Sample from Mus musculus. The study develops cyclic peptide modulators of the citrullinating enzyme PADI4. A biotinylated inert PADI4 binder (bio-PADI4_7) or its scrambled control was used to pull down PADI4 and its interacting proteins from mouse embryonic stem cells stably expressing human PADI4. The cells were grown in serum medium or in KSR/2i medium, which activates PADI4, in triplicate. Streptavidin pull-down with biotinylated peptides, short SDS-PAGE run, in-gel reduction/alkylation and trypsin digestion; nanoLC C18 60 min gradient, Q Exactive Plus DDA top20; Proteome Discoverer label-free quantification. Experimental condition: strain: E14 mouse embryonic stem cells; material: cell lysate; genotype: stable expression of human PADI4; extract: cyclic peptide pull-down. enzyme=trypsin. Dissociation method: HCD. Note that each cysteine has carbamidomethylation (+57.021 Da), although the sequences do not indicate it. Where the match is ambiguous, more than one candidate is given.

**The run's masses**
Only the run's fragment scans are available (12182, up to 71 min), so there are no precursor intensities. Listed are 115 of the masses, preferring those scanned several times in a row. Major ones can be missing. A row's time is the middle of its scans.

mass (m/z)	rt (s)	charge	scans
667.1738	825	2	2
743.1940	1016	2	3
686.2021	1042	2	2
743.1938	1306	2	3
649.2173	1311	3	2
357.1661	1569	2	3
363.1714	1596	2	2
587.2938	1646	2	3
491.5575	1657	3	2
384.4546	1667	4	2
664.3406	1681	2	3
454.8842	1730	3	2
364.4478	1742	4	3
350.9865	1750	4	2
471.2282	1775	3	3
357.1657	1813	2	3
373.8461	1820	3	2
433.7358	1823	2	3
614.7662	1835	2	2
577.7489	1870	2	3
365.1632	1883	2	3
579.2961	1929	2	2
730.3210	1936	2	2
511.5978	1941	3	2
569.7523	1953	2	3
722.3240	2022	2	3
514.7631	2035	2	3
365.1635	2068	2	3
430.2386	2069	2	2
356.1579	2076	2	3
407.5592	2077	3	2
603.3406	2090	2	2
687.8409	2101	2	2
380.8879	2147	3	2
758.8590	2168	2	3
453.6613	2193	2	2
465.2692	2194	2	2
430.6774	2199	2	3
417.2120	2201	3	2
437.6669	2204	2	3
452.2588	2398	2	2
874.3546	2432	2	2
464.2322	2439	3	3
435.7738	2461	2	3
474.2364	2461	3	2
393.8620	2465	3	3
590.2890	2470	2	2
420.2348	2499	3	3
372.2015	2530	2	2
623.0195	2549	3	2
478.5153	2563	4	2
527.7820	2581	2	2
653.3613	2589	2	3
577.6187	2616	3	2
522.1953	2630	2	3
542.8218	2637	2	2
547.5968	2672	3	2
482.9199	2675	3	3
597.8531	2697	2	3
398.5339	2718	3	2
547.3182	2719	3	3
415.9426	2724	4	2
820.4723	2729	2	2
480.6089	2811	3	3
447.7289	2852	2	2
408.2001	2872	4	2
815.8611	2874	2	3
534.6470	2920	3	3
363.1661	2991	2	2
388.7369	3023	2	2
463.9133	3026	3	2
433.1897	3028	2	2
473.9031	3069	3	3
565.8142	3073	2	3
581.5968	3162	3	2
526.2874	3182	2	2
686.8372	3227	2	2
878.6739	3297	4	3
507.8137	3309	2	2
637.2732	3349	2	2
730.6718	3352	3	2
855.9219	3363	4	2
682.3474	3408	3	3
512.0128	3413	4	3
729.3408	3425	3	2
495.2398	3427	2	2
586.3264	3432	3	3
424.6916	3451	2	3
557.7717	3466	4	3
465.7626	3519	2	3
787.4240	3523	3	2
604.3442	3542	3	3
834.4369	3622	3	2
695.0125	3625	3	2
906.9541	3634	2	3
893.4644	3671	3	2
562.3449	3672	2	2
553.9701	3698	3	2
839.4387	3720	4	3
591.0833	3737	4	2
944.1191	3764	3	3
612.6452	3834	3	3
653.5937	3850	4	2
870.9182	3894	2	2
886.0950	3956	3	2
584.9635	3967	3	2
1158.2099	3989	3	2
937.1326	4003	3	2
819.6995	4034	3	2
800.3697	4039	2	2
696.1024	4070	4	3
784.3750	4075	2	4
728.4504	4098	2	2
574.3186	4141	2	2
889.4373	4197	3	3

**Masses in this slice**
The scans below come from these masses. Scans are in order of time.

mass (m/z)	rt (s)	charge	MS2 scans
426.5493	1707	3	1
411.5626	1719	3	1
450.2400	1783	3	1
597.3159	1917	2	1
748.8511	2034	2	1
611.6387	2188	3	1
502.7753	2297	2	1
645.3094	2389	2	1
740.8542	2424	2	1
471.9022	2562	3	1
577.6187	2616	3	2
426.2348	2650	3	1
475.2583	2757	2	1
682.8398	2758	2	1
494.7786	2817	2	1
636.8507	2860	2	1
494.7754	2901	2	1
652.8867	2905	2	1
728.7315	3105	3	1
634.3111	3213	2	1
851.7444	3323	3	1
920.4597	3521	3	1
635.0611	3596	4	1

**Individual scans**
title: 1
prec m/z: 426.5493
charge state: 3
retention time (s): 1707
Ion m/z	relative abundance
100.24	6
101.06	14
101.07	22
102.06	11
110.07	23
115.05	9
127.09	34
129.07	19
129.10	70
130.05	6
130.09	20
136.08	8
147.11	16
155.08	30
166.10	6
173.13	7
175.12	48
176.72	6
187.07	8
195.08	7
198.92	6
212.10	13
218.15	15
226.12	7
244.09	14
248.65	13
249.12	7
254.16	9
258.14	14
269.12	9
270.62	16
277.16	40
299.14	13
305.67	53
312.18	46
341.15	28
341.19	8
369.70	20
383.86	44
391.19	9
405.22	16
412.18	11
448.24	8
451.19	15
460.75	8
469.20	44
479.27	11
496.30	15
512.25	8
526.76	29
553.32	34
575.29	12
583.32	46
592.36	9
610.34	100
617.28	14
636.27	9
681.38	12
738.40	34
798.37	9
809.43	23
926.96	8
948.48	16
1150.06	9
ID: AGPGGEAGAGGALHR
Conf.: near certain, 99%
Peak assignments: 610.34 y6, 305.67 y6++, 175.12 y1, 312.18 y2, 469.20 b6, 383.86 y13+++, 277.16 y5++, 738.40 y8, 553.32 y5, 127.09 internal GP-CO, 155.08 internal GP, 526.76 y12++, 341.15 internal PGGE, 110.07 H immonium, 809.43 y9, 101.07 a2, 369.70 y8++, 129.07 b2, 405.22 y9++, 451.19 b6-H2O, 496.30 y4, 244.09 internal GGE, 248.65 y4++, 212.10 internal GPG, 681.38 y7, 575.29 y13++, 412.18 internal PGGEA, 479.27 y4-NH3, 102.06 E immonium, 115.05 internal GG, 269.12 internal GPGG, 460.75 y10-H2O++, 341.19 y7++, 187.07 internal GE, 226.12 b3

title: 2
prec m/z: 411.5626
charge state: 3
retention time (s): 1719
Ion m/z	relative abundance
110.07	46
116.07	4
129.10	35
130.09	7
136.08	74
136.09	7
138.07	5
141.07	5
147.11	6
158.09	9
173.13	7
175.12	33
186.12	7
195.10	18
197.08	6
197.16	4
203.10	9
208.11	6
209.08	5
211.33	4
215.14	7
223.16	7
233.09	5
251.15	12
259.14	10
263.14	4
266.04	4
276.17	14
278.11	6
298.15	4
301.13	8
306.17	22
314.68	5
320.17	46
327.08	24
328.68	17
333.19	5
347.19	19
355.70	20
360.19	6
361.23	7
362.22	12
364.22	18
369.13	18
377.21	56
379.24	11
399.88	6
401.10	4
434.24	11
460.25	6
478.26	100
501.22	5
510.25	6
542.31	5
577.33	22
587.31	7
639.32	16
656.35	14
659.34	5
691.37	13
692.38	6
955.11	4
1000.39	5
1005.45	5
ID: KLHYNVTTTR
Conf.: near certain, 99%
Peak assignments: 478.26 y4, 136.08 Y immonium, 377.21 y3, 110.07 H immonium, 320.17 b5-NH3++, 175.12 y1, 577.33 y5, 328.68 b5++, 639.32 b5-NH3, 276.17 y2, 656.35 b5, 691.37 y6, 362.22 b3-NH3, 251.15 internal LH, 379.24 b3, 259.14 y2-NH3, 158.09 y1-NH3, 203.10 internal TT, 301.13 internal HY, 361.23 b3-H2O, 223.16 internal LH-CO, 460.25 y4-H2O, 360.19 y3-NH3, 278.11 internal YN, 542.31 b4, 263.14 b4-NH3++

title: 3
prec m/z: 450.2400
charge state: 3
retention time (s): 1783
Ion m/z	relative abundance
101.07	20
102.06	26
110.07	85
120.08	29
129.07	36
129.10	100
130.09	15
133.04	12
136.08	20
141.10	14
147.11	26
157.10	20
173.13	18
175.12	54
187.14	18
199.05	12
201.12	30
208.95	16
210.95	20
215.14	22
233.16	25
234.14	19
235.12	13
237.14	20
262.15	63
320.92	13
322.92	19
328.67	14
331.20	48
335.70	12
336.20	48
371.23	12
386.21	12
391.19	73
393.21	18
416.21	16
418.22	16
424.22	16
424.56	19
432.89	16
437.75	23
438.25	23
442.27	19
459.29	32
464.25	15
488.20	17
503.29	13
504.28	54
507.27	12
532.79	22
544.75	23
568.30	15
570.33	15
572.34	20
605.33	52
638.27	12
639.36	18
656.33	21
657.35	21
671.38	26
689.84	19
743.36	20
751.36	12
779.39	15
ID: KLEAQSSTLESR
Conf.: near certain, 99%
Peak assignments: 391.19 y3, 262.15 y2, 175.12 y1, 504.28 y4, 605.33 y5, 102.06 E immonium, 657.35 b6, 101.07 Q immonium, 442.27 b4, 639.36 b6-H2O, 779.39 y7, 570.33 b5, 371.23 b3

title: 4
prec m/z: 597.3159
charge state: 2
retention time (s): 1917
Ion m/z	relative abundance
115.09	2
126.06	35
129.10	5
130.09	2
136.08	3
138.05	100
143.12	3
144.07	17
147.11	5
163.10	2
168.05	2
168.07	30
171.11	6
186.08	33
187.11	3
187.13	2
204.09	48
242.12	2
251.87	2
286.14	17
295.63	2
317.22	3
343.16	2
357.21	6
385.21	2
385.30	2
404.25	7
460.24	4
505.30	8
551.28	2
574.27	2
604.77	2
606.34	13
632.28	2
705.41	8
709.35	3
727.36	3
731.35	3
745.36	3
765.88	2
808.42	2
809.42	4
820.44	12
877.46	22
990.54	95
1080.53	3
ID: IGDVTTSAVK with O-linked sugar of composition HexNAc1 (+203.079 Da) (unlocalised)
Conf.: very likely, 90%
Peak assignments: 138.05 ox HexNAc fragment, 990.54 Y0, 204.09 ox HexNAc, 186.08 ox HexNAc-H2O, 168.07 ox HexNAc-2H2O, 877.46 y9, 144.07 ox HexNAc fragment, 286.14 b3, 606.34 y6, 820.44 y8, 705.41 y7, 505.30 y5, 404.25 y4, 357.21 a4, 171.11 b2, 147.11 y1, 129.10 y1-H2O, 727.36 b8-H2O, 745.36 b8, 317.22 y3, 143.12 a2, 385.21 b4, 130.09 y1-NH3

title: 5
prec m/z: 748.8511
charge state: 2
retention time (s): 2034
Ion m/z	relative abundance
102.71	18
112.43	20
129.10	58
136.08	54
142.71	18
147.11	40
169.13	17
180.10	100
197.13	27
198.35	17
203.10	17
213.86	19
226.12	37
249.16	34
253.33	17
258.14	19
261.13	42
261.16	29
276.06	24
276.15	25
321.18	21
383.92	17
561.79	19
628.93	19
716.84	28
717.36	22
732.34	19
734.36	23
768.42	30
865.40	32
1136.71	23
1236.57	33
ID: LM[Oxidation]EEIMSEKENK
Conf.: very likely, 90%
Peak assignments: 129.10 y1-H2O, 261.13 b2, 147.11 y1, 1236.57 b10, 865.40 y7, 261.16 y2, 197.13 b2-CH4SO, 734.36 y6

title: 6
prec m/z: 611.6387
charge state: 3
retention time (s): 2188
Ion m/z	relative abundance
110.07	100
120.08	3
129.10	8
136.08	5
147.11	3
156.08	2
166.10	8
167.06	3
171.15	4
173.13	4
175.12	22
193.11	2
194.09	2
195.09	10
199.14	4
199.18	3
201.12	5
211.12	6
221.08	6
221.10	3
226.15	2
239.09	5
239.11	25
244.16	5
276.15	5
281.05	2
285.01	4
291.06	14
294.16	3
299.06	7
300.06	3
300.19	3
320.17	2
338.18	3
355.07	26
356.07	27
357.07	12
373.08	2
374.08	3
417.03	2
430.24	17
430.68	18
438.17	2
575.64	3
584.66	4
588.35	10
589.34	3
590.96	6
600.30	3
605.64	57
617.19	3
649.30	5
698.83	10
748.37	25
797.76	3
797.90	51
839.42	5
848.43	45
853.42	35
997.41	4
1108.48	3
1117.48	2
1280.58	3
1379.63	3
ID: HTVVVYCDRDTQLAR
Conf.: near certain, 99%
Peak assignments: 110.07 H immonium, 605.64 precursor-H2O+++, 797.90 y13++, 848.43 y14++, 748.37 y12++, 239.11 b2, 175.12 y1, 430.24 y7++, 588.35 y5, 698.83 y11++, 211.12 a2, 201.12 internal TV, 136.08 Y immonium, 649.30 y10++, 839.42 y14-H2O++, 173.13 internal TV-CO, 171.15 internal VV-CO, 199.14 internal VV, 338.18 b3, 221.10 b2-H2O, 1280.58 y10-NH3, 1379.63 y11-NH3, 300.19 internal TVV, 320.17 b3-H2O

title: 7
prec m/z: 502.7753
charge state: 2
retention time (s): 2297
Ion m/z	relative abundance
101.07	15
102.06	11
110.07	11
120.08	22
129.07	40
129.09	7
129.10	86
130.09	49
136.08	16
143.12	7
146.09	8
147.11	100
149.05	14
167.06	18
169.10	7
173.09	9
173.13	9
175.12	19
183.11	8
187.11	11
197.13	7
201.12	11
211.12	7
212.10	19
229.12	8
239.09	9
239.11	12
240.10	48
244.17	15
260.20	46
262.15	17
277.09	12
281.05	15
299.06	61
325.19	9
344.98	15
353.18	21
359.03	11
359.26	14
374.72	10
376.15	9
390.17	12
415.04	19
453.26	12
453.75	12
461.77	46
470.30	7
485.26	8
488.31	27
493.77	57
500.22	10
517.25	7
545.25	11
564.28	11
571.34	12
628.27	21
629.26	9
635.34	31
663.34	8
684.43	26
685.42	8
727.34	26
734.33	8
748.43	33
ID: QQLM[Oxidation]EVLK
Conf.: near certain, 99%
Peak assignments: 147.11 y1, 129.10 y1-H2O, 493.77 precursor-H2O++, 130.09 y1-NH3, 240.10 b2-NH3, 260.20 y2, 748.43 y6, 635.34 y5, 488.31 y4, 727.34 b6-H2O, 684.43 y6-CH4SO, 353.18 b3-NH3, 628.27 b5-H2O, 101.07 a1, 359.26 y3, 390.17 internal LM[Oxidation]E, 277.09 internal M[Oxidation]E, 239.11 b2-H2O, 571.34 y5-CH4SO, 201.12 internal EV-CO, 102.06 E immonium, 500.22 b4-NH3, 374.72 y6++, 376.15 internal M[Oxidation]EV, 629.26 b5-NH3, 229.12 internal EV, 470.30 y4-H2O

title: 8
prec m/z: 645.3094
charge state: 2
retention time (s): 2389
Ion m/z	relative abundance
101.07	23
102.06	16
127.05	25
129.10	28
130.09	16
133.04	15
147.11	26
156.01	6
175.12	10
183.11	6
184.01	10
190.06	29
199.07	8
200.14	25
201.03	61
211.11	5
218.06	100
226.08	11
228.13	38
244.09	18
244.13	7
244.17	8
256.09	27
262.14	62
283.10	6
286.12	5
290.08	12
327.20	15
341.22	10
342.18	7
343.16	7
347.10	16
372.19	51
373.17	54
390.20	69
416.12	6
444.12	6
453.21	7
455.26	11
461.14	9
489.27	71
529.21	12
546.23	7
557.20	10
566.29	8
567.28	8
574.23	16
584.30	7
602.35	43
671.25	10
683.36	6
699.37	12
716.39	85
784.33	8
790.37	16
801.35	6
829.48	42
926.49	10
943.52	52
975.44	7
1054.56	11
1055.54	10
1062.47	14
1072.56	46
ID: GCENLNLVQDK
Conf.: near certain, 99%
Peak assignments: 218.06 b2, 716.39 y6, 489.27 y4, 390.20 y3, 262.14 y2, 373.17 y3-NH3, 943.52 y8, 372.19 y3-H2O, 1072.56 y9, 602.35 y5, 829.48 y7, 228.13 internal NL, 190.06 a2, 129.10 y1-H2O, 147.11 y1, 200.14 internal NL-CO, 101.07 Q immonium, 244.09 internal EN, 347.10 b3, 102.06 E immonium, 130.09 y1-NH3, 574.23 b5, 327.20 internal NLV, 133.04 C(cam) immonium, 290.08 internal CE, 699.37 y6-NH3, 455.26 internal NLNL, 226.08 internal EN-H2O, 1054.56 y9-H2O, 671.25 b6-NH3, 926.49 y8-NH3, 557.20 b5-NH3, 1055.54 y9-NH3, 341.22 internal LNL, 461.14 b4, 784.33 b7-NH3, 244.13 y2-H2O, 343.16 internal VQD, 342.18 internal NLN, 546.23 a5, 444.12 b4-NH3, 801.35 b7

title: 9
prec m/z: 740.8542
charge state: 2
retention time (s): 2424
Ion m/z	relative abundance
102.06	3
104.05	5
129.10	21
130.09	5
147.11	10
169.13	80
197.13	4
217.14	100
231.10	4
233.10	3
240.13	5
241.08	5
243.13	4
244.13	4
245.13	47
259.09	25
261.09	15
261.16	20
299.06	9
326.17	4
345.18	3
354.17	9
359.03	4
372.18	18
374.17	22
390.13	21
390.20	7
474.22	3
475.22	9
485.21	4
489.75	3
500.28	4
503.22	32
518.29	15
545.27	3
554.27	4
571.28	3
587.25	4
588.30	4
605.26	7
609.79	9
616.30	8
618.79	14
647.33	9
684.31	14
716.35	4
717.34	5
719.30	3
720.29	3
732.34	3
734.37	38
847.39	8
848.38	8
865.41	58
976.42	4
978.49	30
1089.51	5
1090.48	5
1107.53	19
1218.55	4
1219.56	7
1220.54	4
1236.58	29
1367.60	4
Against scan 5, this peptide measures about 15.99 Da lighter. The peaks in common include scan 5's y1, y2, y6 and y7. Moved by the same mass: scan 5's b2 to 245.13.
ID: LMEEIMSEKENK
Conf.: near certain, 99%
Peak assignments: 217.14 a2, 865.41 y7, 245.13 b2, 734.37 y6, 503.22 b4, 978.49 y8, 1236.58 y10, 259.09 internal EE, 374.17 b3, 129.10 y1-H2O, 390.13 internal MEE, 261.16 y2, 1107.53 y9, 372.18 internal EEI, 261.09 internal ME, 518.29 y4, 618.79 y10++, 684.31 y11++, 147.11 y1, 647.33 y5, 609.79 y10-H2O++, 354.17 internal EEI-H2O, 475.22 a4, 848.38 y7-NH3, 847.39 y7-H2O, 616.30 b5, 390.20 y3, 1219.56 y10-NH3, 104.05 M immonium, 717.34 y6-NH3, 130.09 y1-NH3, 241.08 internal EE-H2O, 243.13 internal EI, 1220.54 b10, 554.27 y9++, 588.30 a5, 231.10 internal EE-CO, 244.13 y2-NH3, 500.28 y4-H2O, 716.35 y6-H2O, 485.21 b4-H2O, 102.06 E immonium, 233.10 internal ME-CO, 474.22 internal SEKE, 489.75 y8++, 345.18 internal SEK, 545.27 y9-H2O++, 732.34 precursor-NH3++

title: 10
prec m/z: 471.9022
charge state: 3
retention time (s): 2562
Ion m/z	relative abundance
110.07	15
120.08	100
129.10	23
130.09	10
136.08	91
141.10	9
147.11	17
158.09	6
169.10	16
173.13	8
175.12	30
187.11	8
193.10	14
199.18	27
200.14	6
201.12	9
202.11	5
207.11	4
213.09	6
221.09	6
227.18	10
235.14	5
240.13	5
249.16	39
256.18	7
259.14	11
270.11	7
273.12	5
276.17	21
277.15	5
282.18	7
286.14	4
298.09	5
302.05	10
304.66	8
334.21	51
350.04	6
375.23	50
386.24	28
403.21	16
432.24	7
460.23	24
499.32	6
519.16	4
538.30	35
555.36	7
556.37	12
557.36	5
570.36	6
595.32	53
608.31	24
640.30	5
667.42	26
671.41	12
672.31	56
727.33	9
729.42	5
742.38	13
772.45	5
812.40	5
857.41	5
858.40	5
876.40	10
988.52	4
ID: RVM[Oxidation]GPN[Deamidated]FGYVTR
Conf.: near certain, 98%
Peak assignments: 120.08 b2-NH3++, 136.08 Y immonium, 672.31 b6, 595.32 y5, 375.23 y3, 538.30 y4, 175.12 y1, 460.23 b4, 608.31 b6-CH4SO, 276.17 y2, 403.21 b3, 193.10 internal GY-CO, 742.38 y6, 259.14 y2-NH3, 876.40 b8, 201.12 internal VT, 173.13 internal VT-CO, 256.18 b2, 270.11 internal GPN[Deamidated], 158.09 y1-NH3, 213.09 internal PN[Deamidated], 221.09 internal GY, 858.40 b8-H2O, 857.41 y7, 812.40 b8-CH4SO, 202.11 b3++

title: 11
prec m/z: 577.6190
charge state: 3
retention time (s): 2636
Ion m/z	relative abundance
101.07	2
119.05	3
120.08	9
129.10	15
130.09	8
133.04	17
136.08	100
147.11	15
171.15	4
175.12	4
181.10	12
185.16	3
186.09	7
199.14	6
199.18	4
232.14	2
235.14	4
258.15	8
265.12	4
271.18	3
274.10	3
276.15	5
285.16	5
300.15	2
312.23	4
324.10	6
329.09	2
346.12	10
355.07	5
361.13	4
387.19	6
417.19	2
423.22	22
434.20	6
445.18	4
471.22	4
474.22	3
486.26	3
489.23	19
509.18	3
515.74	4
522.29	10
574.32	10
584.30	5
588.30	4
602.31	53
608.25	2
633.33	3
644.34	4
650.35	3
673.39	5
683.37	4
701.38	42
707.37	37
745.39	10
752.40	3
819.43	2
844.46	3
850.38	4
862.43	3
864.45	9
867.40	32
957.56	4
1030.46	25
ID: KSSGEIVYCGQVFEK
Conf.: near certain, 99%
Peak assignments: 136.08 Y immonium, 602.31 b6, 701.38 b7, 707.37 y6, 867.40 y7, 1030.46 y8, 423.22 y3, 489.23 b5, 133.04 C(cam) immonium, 147.11 y1, 129.10 y1-H2O, 346.12 internal CGQ, 522.29 y4, 574.32 a6, 864.45 b8, 120.08 F immonium, 258.15 y2-H2O, 130.09 y1-NH3, 186.09 internal GQ, 324.10 internal YC, 434.20 y7++, 387.19 internal SGEI, 276.15 y2, 285.16 b3-H2O, 584.30 b6-H2O, 673.39 a7, 515.74 y8++, 850.38 y7-NH3, 361.13 internal SSGE, 683.37 b7-H2O, 471.22 b5-H2O, 445.18 internal CGQV, 650.35 y5, 274.10 internal SGE, 633.33 y5-NH3, 509.18 internal YCGQ, 101.07 Q immonium, 300.15 internal GEI

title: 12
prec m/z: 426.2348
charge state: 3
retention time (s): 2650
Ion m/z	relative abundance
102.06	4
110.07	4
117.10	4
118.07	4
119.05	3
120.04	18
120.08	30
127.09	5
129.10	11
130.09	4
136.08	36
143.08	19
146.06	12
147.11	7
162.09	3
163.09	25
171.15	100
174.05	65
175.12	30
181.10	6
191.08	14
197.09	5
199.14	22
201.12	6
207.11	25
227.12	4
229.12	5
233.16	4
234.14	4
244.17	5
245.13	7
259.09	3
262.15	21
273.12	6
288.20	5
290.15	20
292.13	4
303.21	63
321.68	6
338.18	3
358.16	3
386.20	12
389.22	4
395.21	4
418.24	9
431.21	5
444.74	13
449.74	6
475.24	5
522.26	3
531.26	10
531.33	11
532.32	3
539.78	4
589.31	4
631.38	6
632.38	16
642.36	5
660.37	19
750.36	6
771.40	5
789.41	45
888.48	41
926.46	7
ID: VVW[Trp->Kynurenin]VEEIDKR
Conf.: toss-up, 60%
Alternatives: VVW[Trp->Kynurenin]VEELDKR (long shot, 30%)
Peak assignments under the best match: 171.15 a2, 303.21 y2, 789.41 y6, 888.48 y7, 175.12 y1, 199.14 b2, 262.15 internal VW[Trp->Kynurenin]-CO, 290.15 internal VW[Trp->Kynurenin], 660.37 y5, 444.74 y7++, 386.20 y6-H2O++, 418.24 y3, 201.12 internal VE-CO, 321.68 y5-H2O++, 229.12 internal VE, 771.40 y6-H2O, 642.36 y5-H2O, 539.78 y8++, 102.06 E immonium, 395.21 y6++, 589.31 y9++, 389.22 b3, 259.09 internal EE, 358.16 internal VEE

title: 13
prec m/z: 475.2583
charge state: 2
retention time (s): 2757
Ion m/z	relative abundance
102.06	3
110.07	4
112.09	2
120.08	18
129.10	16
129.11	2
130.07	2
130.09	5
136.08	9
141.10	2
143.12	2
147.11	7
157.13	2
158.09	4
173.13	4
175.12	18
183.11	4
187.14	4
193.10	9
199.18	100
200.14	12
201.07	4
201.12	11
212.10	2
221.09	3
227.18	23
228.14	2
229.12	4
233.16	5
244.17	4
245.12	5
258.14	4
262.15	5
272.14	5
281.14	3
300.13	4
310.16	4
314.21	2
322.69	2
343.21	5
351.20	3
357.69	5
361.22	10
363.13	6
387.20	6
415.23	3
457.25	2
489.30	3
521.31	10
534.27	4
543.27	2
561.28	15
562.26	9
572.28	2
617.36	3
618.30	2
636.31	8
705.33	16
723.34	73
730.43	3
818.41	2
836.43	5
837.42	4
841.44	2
ID: LISGW[Dioxidation]VSR
Conf.: very likely, 90%
Peak assignments: 199.18 a2, 723.34 y6, 227.18 b2, 175.12 y1, 705.33 y6-H2O, 561.28 y4-H2O, 201.12 internal IS, 361.22 y3, 562.26 y4-NH3, 636.31 y5, 363.13 internal SGW[Dioxidation], 262.15 y2, 836.43 y7, 343.21 y3-H2O, 245.12 y2-NH3, 173.13 internal IS-CO, 158.09 y1-NH3, 258.14 internal ISG, 183.11 internal IS-H2O, 281.14 y4-H2O++, 314.21 b3, 618.30 y5-H2O, 818.41 y7-H2O, 112.09 R-NH3 immonium

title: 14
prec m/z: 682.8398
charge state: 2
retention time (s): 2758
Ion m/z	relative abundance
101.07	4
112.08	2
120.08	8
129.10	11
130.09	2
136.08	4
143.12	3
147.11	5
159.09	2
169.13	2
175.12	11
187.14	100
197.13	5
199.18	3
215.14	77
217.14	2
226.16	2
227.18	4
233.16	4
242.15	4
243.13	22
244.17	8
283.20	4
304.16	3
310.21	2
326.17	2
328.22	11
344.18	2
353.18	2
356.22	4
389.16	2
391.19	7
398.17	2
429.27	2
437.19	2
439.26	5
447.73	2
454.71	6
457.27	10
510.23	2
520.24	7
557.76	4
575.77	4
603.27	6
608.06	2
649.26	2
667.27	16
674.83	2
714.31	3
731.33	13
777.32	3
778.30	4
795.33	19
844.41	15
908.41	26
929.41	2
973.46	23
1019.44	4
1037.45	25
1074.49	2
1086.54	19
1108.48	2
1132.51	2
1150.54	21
ID: TLLELQM[Oxidation]ESER
Conf.: near certain, 99%
Peak assignments: 187.14 a2, 215.14 b2, 908.41 y7, 1037.45 y8, 973.46 y8-CH4SO, 243.13 internal LE, 1150.54 y9, 1086.54 y9-CH4SO, 795.33 y6, 667.27 y5, 844.41 y7-CH4SO, 731.33 y6-CH4SO, 328.22 b3, 175.12 y1, 457.27 b4, 520.24 y4, 391.19 y3, 603.27 y5-CH4SO, 454.71 y7++, 439.26 b4-H2O, 197.13 b2-H2O, 356.22 internal LLE, 242.15 internal LQ, 778.30 y6-NH3, 101.07 Q immonium, 1019.44 y8-H2O, 227.18 internal LL, 575.77 y9++, 304.16 y2, 777.32 y6-H2O, 199.18 internal LL-CO, 429.27 a4, 398.17 y6++, 649.26 y5-H2O, 389.16 y6-H2O++, 310.21 b3-H2O, 510.23 y8-H2O++

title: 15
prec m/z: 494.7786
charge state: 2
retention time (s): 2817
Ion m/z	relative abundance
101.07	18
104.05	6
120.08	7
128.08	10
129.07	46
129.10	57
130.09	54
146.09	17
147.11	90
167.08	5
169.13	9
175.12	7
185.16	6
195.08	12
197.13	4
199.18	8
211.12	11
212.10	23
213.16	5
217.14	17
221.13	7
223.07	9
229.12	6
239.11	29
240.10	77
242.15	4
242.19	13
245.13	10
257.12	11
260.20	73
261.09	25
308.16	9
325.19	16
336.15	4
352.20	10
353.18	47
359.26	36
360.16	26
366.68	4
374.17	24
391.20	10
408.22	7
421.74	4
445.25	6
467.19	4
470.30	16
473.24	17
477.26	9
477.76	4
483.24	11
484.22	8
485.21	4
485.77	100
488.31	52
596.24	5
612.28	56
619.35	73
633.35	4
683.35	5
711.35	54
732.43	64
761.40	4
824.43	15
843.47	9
Relative to scan 7, this peptide measures about 15.99 Da lighter. Shared peaks include that scan's y1, y2, y3 and y4. Moved by the same mass: that scan's y5 to 619.35, y6 to 732.43.
ID: QQLMEVLK
Conf.: near certain, 99%
Peak assignments: 485.77 precursor-H2O++, 147.11 y1, 240.10 b2-NH3, 619.35 y5, 260.20 y2, 732.43 y6, 129.10 y1-H2O, 612.28 b5-H2O, 711.35 b6-H2O, 130.09 y1-NH3, 488.31 y4, 353.18 b3-NH3, 359.26 y3, 239.11 b2-H2O, 360.16 internal MEV, 261.09 internal ME, 374.17 internal LME, 101.07 a1, 473.24 internal LMEV, 217.14 internal LM-CO, 470.30 y4-H2O, 824.43 b7-H2O, 242.19 y2-H2O, 483.24 b4-H2O, 257.12 b2, 352.20 b3-H2O, 245.13 internal LM, 843.47 y7-NH3, 484.22 b4-NH3, 229.12 internal EV, 104.05 M immonium, 185.16 internal VL-CO, 213.16 internal VL, 242.15 internal QL, 421.74 y7-H2O++

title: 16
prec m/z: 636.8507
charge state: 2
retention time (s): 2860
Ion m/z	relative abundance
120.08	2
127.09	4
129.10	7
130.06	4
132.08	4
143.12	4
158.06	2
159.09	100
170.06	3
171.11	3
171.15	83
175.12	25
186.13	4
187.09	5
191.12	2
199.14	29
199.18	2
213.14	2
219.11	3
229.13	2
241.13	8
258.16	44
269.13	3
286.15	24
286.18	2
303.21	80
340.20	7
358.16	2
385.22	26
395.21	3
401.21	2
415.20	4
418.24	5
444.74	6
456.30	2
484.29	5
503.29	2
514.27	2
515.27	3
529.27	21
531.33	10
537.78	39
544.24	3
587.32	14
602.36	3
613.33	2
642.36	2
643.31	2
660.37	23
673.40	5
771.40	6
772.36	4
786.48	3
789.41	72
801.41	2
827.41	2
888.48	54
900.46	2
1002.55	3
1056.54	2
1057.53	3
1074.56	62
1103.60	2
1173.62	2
ID: VVWVEEIDKR
Conf.: toss-up, 50%
Alternatives: VVWVEELDKR (toss-up, 50%)
Peak assignments under the best match: 159.09 W immonium, 171.15 a2, 303.21 y2, 789.41 y6, 1074.56 y8, 888.48 y7, 258.16 internal VW-CO, 537.78 y8++, 199.14 b2, 385.22 b3, 175.12 y1, 286.15 internal VW, 660.37 y5, 529.27 y8-NH3++, 587.32 y9++, 531.33 y4, 771.40 y6-H2O, 444.74 y7++, 418.24 y3, 484.29 b4, 415.20 internal WVE, 395.21 y6++, 544.24 internal WVEE, 1057.53 y8-NH3, 456.30 a4, 1173.62 y9, 401.21 y3-NH3, 358.16 internal VEE, 514.27 internal VWVE, 1056.54 y8-H2O, 642.36 y5-H2O, 286.18 y2-NH3, 613.33 b5

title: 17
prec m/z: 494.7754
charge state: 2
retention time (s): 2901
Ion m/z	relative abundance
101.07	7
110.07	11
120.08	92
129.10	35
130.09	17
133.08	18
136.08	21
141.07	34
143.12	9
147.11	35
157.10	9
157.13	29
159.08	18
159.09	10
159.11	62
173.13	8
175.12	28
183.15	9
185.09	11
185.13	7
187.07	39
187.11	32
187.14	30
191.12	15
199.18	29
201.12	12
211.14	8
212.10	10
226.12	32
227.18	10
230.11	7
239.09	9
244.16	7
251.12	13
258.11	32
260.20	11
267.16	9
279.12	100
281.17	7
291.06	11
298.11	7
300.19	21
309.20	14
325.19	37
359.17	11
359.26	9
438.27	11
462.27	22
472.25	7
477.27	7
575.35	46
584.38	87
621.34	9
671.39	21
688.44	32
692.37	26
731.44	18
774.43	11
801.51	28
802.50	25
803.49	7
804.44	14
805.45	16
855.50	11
ID: ADAFPQVLK
Conf.: near certain, 99%
Peak assignments: 120.08 F immonium, 584.38 y5, 187.07 b2, 325.19 internal PQV, 129.10 y1-H2O, 147.11 y1, 258.11 b3, 731.44 y6, 159.08 a2, 130.09 y1-NH3, 260.20 y2, 438.27 internal PQVL, 359.26 y3, 244.16 y4++, 472.25 internal FPQV, 230.11 a3, 101.07 Q immonium
Likely interfering peptide: SVILISTVR, 2+, precursor 494.31. Ions: 175.12 y1, 187.11 b2, 300.19 b3, 462.27 y4, 575.35 y5, 688.44 y6, 801.51 y7

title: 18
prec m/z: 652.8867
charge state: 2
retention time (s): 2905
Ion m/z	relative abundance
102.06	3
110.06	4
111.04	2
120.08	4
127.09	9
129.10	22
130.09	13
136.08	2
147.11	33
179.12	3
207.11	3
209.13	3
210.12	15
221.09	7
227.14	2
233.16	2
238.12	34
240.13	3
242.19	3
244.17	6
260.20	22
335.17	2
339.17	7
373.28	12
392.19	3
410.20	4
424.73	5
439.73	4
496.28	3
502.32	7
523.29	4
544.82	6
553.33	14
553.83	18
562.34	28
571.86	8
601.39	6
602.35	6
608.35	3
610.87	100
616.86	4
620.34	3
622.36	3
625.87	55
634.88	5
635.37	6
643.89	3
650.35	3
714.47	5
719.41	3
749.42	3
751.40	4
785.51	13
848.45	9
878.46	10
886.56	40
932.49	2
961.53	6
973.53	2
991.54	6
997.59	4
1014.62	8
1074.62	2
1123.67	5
ID: KPMIYDIALLK
Conf.: very likely, 90%
Peak assignments: 147.11 y1, 260.20 y2, 129.10 y1-H2O, 130.09 y1-NH3, 373.28 y3, 523.29 b9++, 242.19 y2-H2O, 209.13 b2-NH3, 932.49 b8, 136.08 Y immonium

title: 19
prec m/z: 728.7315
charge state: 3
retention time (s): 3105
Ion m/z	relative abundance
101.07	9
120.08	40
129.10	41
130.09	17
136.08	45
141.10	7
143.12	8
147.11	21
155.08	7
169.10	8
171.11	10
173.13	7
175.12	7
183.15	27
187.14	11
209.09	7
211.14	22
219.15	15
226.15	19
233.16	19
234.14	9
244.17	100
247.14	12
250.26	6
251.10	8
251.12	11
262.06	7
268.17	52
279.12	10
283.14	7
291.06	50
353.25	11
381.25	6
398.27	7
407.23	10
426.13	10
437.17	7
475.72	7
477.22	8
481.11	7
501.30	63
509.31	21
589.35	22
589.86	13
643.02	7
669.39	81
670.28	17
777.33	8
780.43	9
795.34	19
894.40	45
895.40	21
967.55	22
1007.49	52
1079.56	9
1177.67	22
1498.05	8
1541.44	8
ID: NGPHASSSGVLPLGLQPAPGLSK
Conf.: very likely, 90%
Peak assignments: 669.39 y7, 501.30 y5, 1007.49 b11, 268.17 internal PLG, 894.40 b10, 129.10 y1-H2O, 967.55 y10, 589.35 y12++, 147.11 y1, 509.31 internal PLGLQ, 795.34 b9, 130.09 y1-NH3, 780.43 y8-NH3, 234.14 y2, 101.07 Q immonium, 777.33 b9-H2O, 477.22 b5, 381.25 internal LPLG

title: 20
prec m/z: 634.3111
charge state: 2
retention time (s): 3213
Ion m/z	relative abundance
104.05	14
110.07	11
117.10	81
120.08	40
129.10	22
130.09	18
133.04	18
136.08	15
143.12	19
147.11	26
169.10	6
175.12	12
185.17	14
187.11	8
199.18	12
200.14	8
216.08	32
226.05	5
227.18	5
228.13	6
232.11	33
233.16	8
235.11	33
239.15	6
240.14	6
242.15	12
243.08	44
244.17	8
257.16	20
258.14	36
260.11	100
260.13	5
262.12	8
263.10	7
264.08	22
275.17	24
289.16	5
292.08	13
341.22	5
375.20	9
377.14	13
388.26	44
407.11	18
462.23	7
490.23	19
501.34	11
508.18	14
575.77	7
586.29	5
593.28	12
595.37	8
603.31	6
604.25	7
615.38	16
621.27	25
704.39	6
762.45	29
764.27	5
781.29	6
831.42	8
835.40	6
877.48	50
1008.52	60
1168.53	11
ID: VCMDFNIIQK
Conf.: near certain, 99%
Peak assignments: 260.11 b2, 1008.52 y8, 877.48 y7, 388.26 y3, 120.08 F immonium, 258.14 y2-NH3, 235.11 internal DF-CO, 232.11 a2, 762.45 y6, 147.11 y1, 275.17 y2, 264.08 internal CM-CO, 129.10 y1-H2O, 257.16 y2-H2O, 490.23 internal DFNI, 133.04 C(cam) immonium, 407.11 internal CMD, 130.09 y1-NH3, 615.38 y5, 508.18 internal MDFN, 104.05 M immonium, 292.08 internal CM, 377.14 internal DFN, 199.18 internal II-CO, 242.15 internal IQ, 501.34 y4, 375.20 internal FNI, 262.12 internal FN, 200.14 internal NI-CO, 263.10 internal DF, 575.77 y9-H2O++, 228.13 internal NI, 227.18 internal II, 341.22 internal NII

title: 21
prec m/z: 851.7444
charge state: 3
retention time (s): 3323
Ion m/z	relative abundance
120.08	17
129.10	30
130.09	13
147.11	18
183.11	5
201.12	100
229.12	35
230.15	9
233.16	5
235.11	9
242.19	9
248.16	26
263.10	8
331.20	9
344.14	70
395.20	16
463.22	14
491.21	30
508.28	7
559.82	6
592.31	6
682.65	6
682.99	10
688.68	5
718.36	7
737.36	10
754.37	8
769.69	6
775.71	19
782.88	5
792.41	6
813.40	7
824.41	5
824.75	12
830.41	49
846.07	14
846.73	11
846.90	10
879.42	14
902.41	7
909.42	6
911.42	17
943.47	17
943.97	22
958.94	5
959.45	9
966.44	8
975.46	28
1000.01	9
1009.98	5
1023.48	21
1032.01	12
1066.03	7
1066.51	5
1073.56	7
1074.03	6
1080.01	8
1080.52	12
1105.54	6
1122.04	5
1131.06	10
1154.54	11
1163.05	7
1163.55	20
ID: DIDFLKEEEHDRFLEEIM[Oxidation]TK
Conf.: near certain, 99%
Peak assignments: 201.12 a2, 344.14 b3, 830.41 precursor-CH4SO+++, 229.12 b2, 129.10 y1-H2O, 491.21 b4, 975.46 y15++, 248.16 y2, 1023.48 b16++, 775.71 y18+++, 147.11 y1, 120.08 F immonium, 911.42 y14++, 395.20 y3, 879.42 y14-CH4SO++, 463.22 a4, 846.07 precursor-NH3+++, 130.09 y1-NH3, 1080.52 b17++ iso1, 1032.01 y16++, 1154.54 y18-NH3++, 737.36 y17+++, 1131.06 y18-CH4SO++, 846.90 y13++, 242.19 internal LK, 235.11 internal DF-CO, 1000.01 y16-CH4SO++, 331.20 y3-CH4SO, 230.15 y2-H2O, 263.10 internal DF, 1080.01 b17++, 813.40 y19+++, 508.28 y4, 1163.05 y18++, 902.41 y14-H2O++, 1105.54 y17++

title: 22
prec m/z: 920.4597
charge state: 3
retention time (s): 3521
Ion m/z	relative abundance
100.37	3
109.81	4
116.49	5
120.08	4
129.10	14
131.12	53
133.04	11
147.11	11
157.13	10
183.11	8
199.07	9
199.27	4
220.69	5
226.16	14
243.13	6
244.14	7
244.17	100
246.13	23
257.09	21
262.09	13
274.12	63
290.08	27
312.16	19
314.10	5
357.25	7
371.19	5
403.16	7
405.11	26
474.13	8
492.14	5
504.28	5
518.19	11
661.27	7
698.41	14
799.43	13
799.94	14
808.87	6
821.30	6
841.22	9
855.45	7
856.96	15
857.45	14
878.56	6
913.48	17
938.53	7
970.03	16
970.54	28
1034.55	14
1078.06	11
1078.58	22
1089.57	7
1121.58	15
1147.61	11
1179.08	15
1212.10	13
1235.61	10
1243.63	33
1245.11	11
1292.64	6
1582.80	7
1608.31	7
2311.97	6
ID: ICEDSSELLDSDALNRPLNIM[Oxidation]IPK
Conf.: near certain, 99%
Peak assignments: 244.17 y2, 274.12 b2, 1243.63 y22++, 970.54 y17++ iso1, 290.08 internal CE, 405.11 internal CED, 246.13 a2, 1078.58 y19++ iso1, 913.48 y16++, 970.03 y17++, 1179.08 y21++, 1121.58 y20++, 856.96 y15++, 226.16 y2-H2O, 1034.55 y18++, 129.10 y1-H2O, 799.94 y14++ iso1, 698.41 y12++, 262.09 internal CE-CO, 799.43 y14++, 1078.06 y19++, 133.04 C(cam) immonium, 518.19 b4, 147.11 y1, 357.25 y3, 403.16 b3, 243.13 internal EL, 821.30 b7, 504.28 y4, 492.14 internal CEDS

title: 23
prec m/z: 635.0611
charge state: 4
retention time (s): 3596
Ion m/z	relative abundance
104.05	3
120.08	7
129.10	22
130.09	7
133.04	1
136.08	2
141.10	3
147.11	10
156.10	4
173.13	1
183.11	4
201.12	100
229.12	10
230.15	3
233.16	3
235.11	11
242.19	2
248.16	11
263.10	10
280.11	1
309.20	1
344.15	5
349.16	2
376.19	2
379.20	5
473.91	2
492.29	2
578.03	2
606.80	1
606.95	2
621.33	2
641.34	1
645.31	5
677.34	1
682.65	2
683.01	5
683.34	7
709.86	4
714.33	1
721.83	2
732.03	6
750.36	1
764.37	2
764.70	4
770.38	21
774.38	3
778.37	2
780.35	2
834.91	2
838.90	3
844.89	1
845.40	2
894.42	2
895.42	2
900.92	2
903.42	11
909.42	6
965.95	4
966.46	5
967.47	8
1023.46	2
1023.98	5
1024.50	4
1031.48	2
Compared with scan 21, this peptide measures about 16.00 Da lighter. Shared peaks include scan 21's b2, b3, b16++, y1 and y2. Moved by the same mass, divided by the ion's charge: that scan's y3 to 379.20, y4 to 492.29, y13++ to 838.90, y14++ to 903.42, y15++ to 967.47.
ID: DIDFLKEEEHDRFLEEIMTK
Conf.: near certain, 99%
Peak assignments: 201.12 a2, 129.10 y1-H2O, 770.38 y18+++, 248.16 y2, 235.11 internal DF-CO, 903.42 y14++, 147.11 y1, 263.10 internal DF, 229.12 b2, 967.47 y15++, 683.34 y16+++ iso1, 130.09 y1-NH3, 120.08 F immonium, 732.03 y17+++, 344.15 b3, 645.31 y15+++, 683.01 y16+++, 379.20 y3, 709.86 y11++, 838.90 y13++, 104.05 M immonium, 230.15 y2-H2O, 774.38 y12++, 492.29 y4, 242.19 internal LK, 1023.46 b16++, 894.42 y14-H2O++, 578.03 y18++++, 376.19 internal IDF, 621.33 y5, 682.65 b16+++, 641.34 y10++, 750.36 y6

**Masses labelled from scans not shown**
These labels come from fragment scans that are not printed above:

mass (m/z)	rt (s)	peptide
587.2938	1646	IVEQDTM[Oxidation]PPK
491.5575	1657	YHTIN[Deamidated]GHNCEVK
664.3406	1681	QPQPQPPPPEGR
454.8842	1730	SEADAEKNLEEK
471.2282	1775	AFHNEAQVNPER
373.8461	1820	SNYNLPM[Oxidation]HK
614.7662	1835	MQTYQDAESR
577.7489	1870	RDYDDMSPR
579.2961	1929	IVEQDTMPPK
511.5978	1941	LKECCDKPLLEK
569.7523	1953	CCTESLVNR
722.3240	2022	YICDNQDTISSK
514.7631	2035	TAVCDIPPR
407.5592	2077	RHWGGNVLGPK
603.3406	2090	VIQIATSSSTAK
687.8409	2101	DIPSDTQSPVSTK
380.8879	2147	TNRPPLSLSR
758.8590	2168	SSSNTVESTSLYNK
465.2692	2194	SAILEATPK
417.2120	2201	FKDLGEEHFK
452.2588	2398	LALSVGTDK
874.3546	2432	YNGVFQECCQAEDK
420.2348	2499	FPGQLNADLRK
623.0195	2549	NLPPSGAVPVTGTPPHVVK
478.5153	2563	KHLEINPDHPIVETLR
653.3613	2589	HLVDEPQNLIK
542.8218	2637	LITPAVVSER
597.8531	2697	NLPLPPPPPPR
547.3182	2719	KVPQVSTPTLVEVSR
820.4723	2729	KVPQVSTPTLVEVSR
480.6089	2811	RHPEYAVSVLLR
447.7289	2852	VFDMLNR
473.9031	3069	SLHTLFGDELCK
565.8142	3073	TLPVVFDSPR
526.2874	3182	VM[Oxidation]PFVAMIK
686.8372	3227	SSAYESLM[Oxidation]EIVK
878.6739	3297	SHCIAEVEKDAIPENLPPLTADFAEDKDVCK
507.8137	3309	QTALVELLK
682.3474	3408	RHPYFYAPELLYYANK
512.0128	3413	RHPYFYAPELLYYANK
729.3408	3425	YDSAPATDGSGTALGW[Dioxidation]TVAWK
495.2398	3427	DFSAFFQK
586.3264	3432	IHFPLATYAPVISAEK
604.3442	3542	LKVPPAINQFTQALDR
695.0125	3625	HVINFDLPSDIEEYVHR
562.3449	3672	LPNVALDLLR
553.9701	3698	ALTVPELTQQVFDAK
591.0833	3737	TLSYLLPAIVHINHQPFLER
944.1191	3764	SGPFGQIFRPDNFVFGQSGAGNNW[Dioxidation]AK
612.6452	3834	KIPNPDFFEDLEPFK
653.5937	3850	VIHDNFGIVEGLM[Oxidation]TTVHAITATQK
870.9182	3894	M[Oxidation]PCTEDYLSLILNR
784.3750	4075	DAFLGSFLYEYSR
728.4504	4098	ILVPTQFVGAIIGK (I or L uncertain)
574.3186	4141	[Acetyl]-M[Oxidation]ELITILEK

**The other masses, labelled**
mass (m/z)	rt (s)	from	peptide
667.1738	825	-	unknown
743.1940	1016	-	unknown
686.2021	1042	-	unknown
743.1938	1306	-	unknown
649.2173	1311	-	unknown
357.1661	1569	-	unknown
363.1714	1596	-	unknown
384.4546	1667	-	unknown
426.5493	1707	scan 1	AGPGGEAGAGGALHR
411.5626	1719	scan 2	KLHYNVTTTR
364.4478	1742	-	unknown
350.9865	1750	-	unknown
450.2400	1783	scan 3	KLEAQSSTLESR
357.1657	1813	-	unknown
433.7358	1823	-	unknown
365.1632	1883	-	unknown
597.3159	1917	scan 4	IGDVTTSAVK, carrying O-linked sugar of composition HexNAc1 (+203.079 Da) at an undetermined site
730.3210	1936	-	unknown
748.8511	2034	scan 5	LM[Oxidation]EEIMSEKENK
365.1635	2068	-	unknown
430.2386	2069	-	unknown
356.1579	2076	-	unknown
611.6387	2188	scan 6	HTVVVYCDRDTQLAR
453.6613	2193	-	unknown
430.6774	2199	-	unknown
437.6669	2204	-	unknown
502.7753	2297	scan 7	QQLM[Oxidation]EVLK
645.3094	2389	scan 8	GCENLNLVQDK
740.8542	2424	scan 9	LMEEIMSEKENK
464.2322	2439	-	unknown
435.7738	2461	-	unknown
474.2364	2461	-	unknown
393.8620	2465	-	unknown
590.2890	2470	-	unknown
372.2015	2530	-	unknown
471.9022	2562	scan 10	RVM[Oxidation]GPN[Deamidated]FGYVTR
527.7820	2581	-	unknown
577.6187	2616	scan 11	KSSGEIVYCGQVFEK
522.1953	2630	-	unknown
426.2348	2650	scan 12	VVW[Trp->Kynurenin]VEEIDKR (I or L uncertain)
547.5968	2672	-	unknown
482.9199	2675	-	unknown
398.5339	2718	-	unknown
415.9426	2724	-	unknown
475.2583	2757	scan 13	LISGW[Dioxidation]VSR
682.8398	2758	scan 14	TLLELQM[Oxidation]ESER
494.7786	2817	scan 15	QQLMEVLK
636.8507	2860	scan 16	VVWVEEIDKR (I or L uncertain)
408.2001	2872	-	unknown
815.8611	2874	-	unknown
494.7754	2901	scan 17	ADAFPQVLK
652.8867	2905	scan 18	KPMIYDIALLK
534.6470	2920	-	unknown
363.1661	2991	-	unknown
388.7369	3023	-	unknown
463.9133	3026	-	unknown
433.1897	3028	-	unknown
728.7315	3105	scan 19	NGPHASSSGVLPLGLQPAPGLSK
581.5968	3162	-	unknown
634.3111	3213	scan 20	VCMDFNIIQK
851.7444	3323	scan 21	DIDFLKEEEHDRFLEEIM[Oxidation]TK
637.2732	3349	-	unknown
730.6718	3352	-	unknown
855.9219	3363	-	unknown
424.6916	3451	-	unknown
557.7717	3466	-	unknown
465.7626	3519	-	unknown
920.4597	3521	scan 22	ICEDSSELLDSDALNRPLNIM[Oxidation]IPK
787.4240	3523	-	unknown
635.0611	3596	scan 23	DIDFLKEEEHDRFLEEIMTK
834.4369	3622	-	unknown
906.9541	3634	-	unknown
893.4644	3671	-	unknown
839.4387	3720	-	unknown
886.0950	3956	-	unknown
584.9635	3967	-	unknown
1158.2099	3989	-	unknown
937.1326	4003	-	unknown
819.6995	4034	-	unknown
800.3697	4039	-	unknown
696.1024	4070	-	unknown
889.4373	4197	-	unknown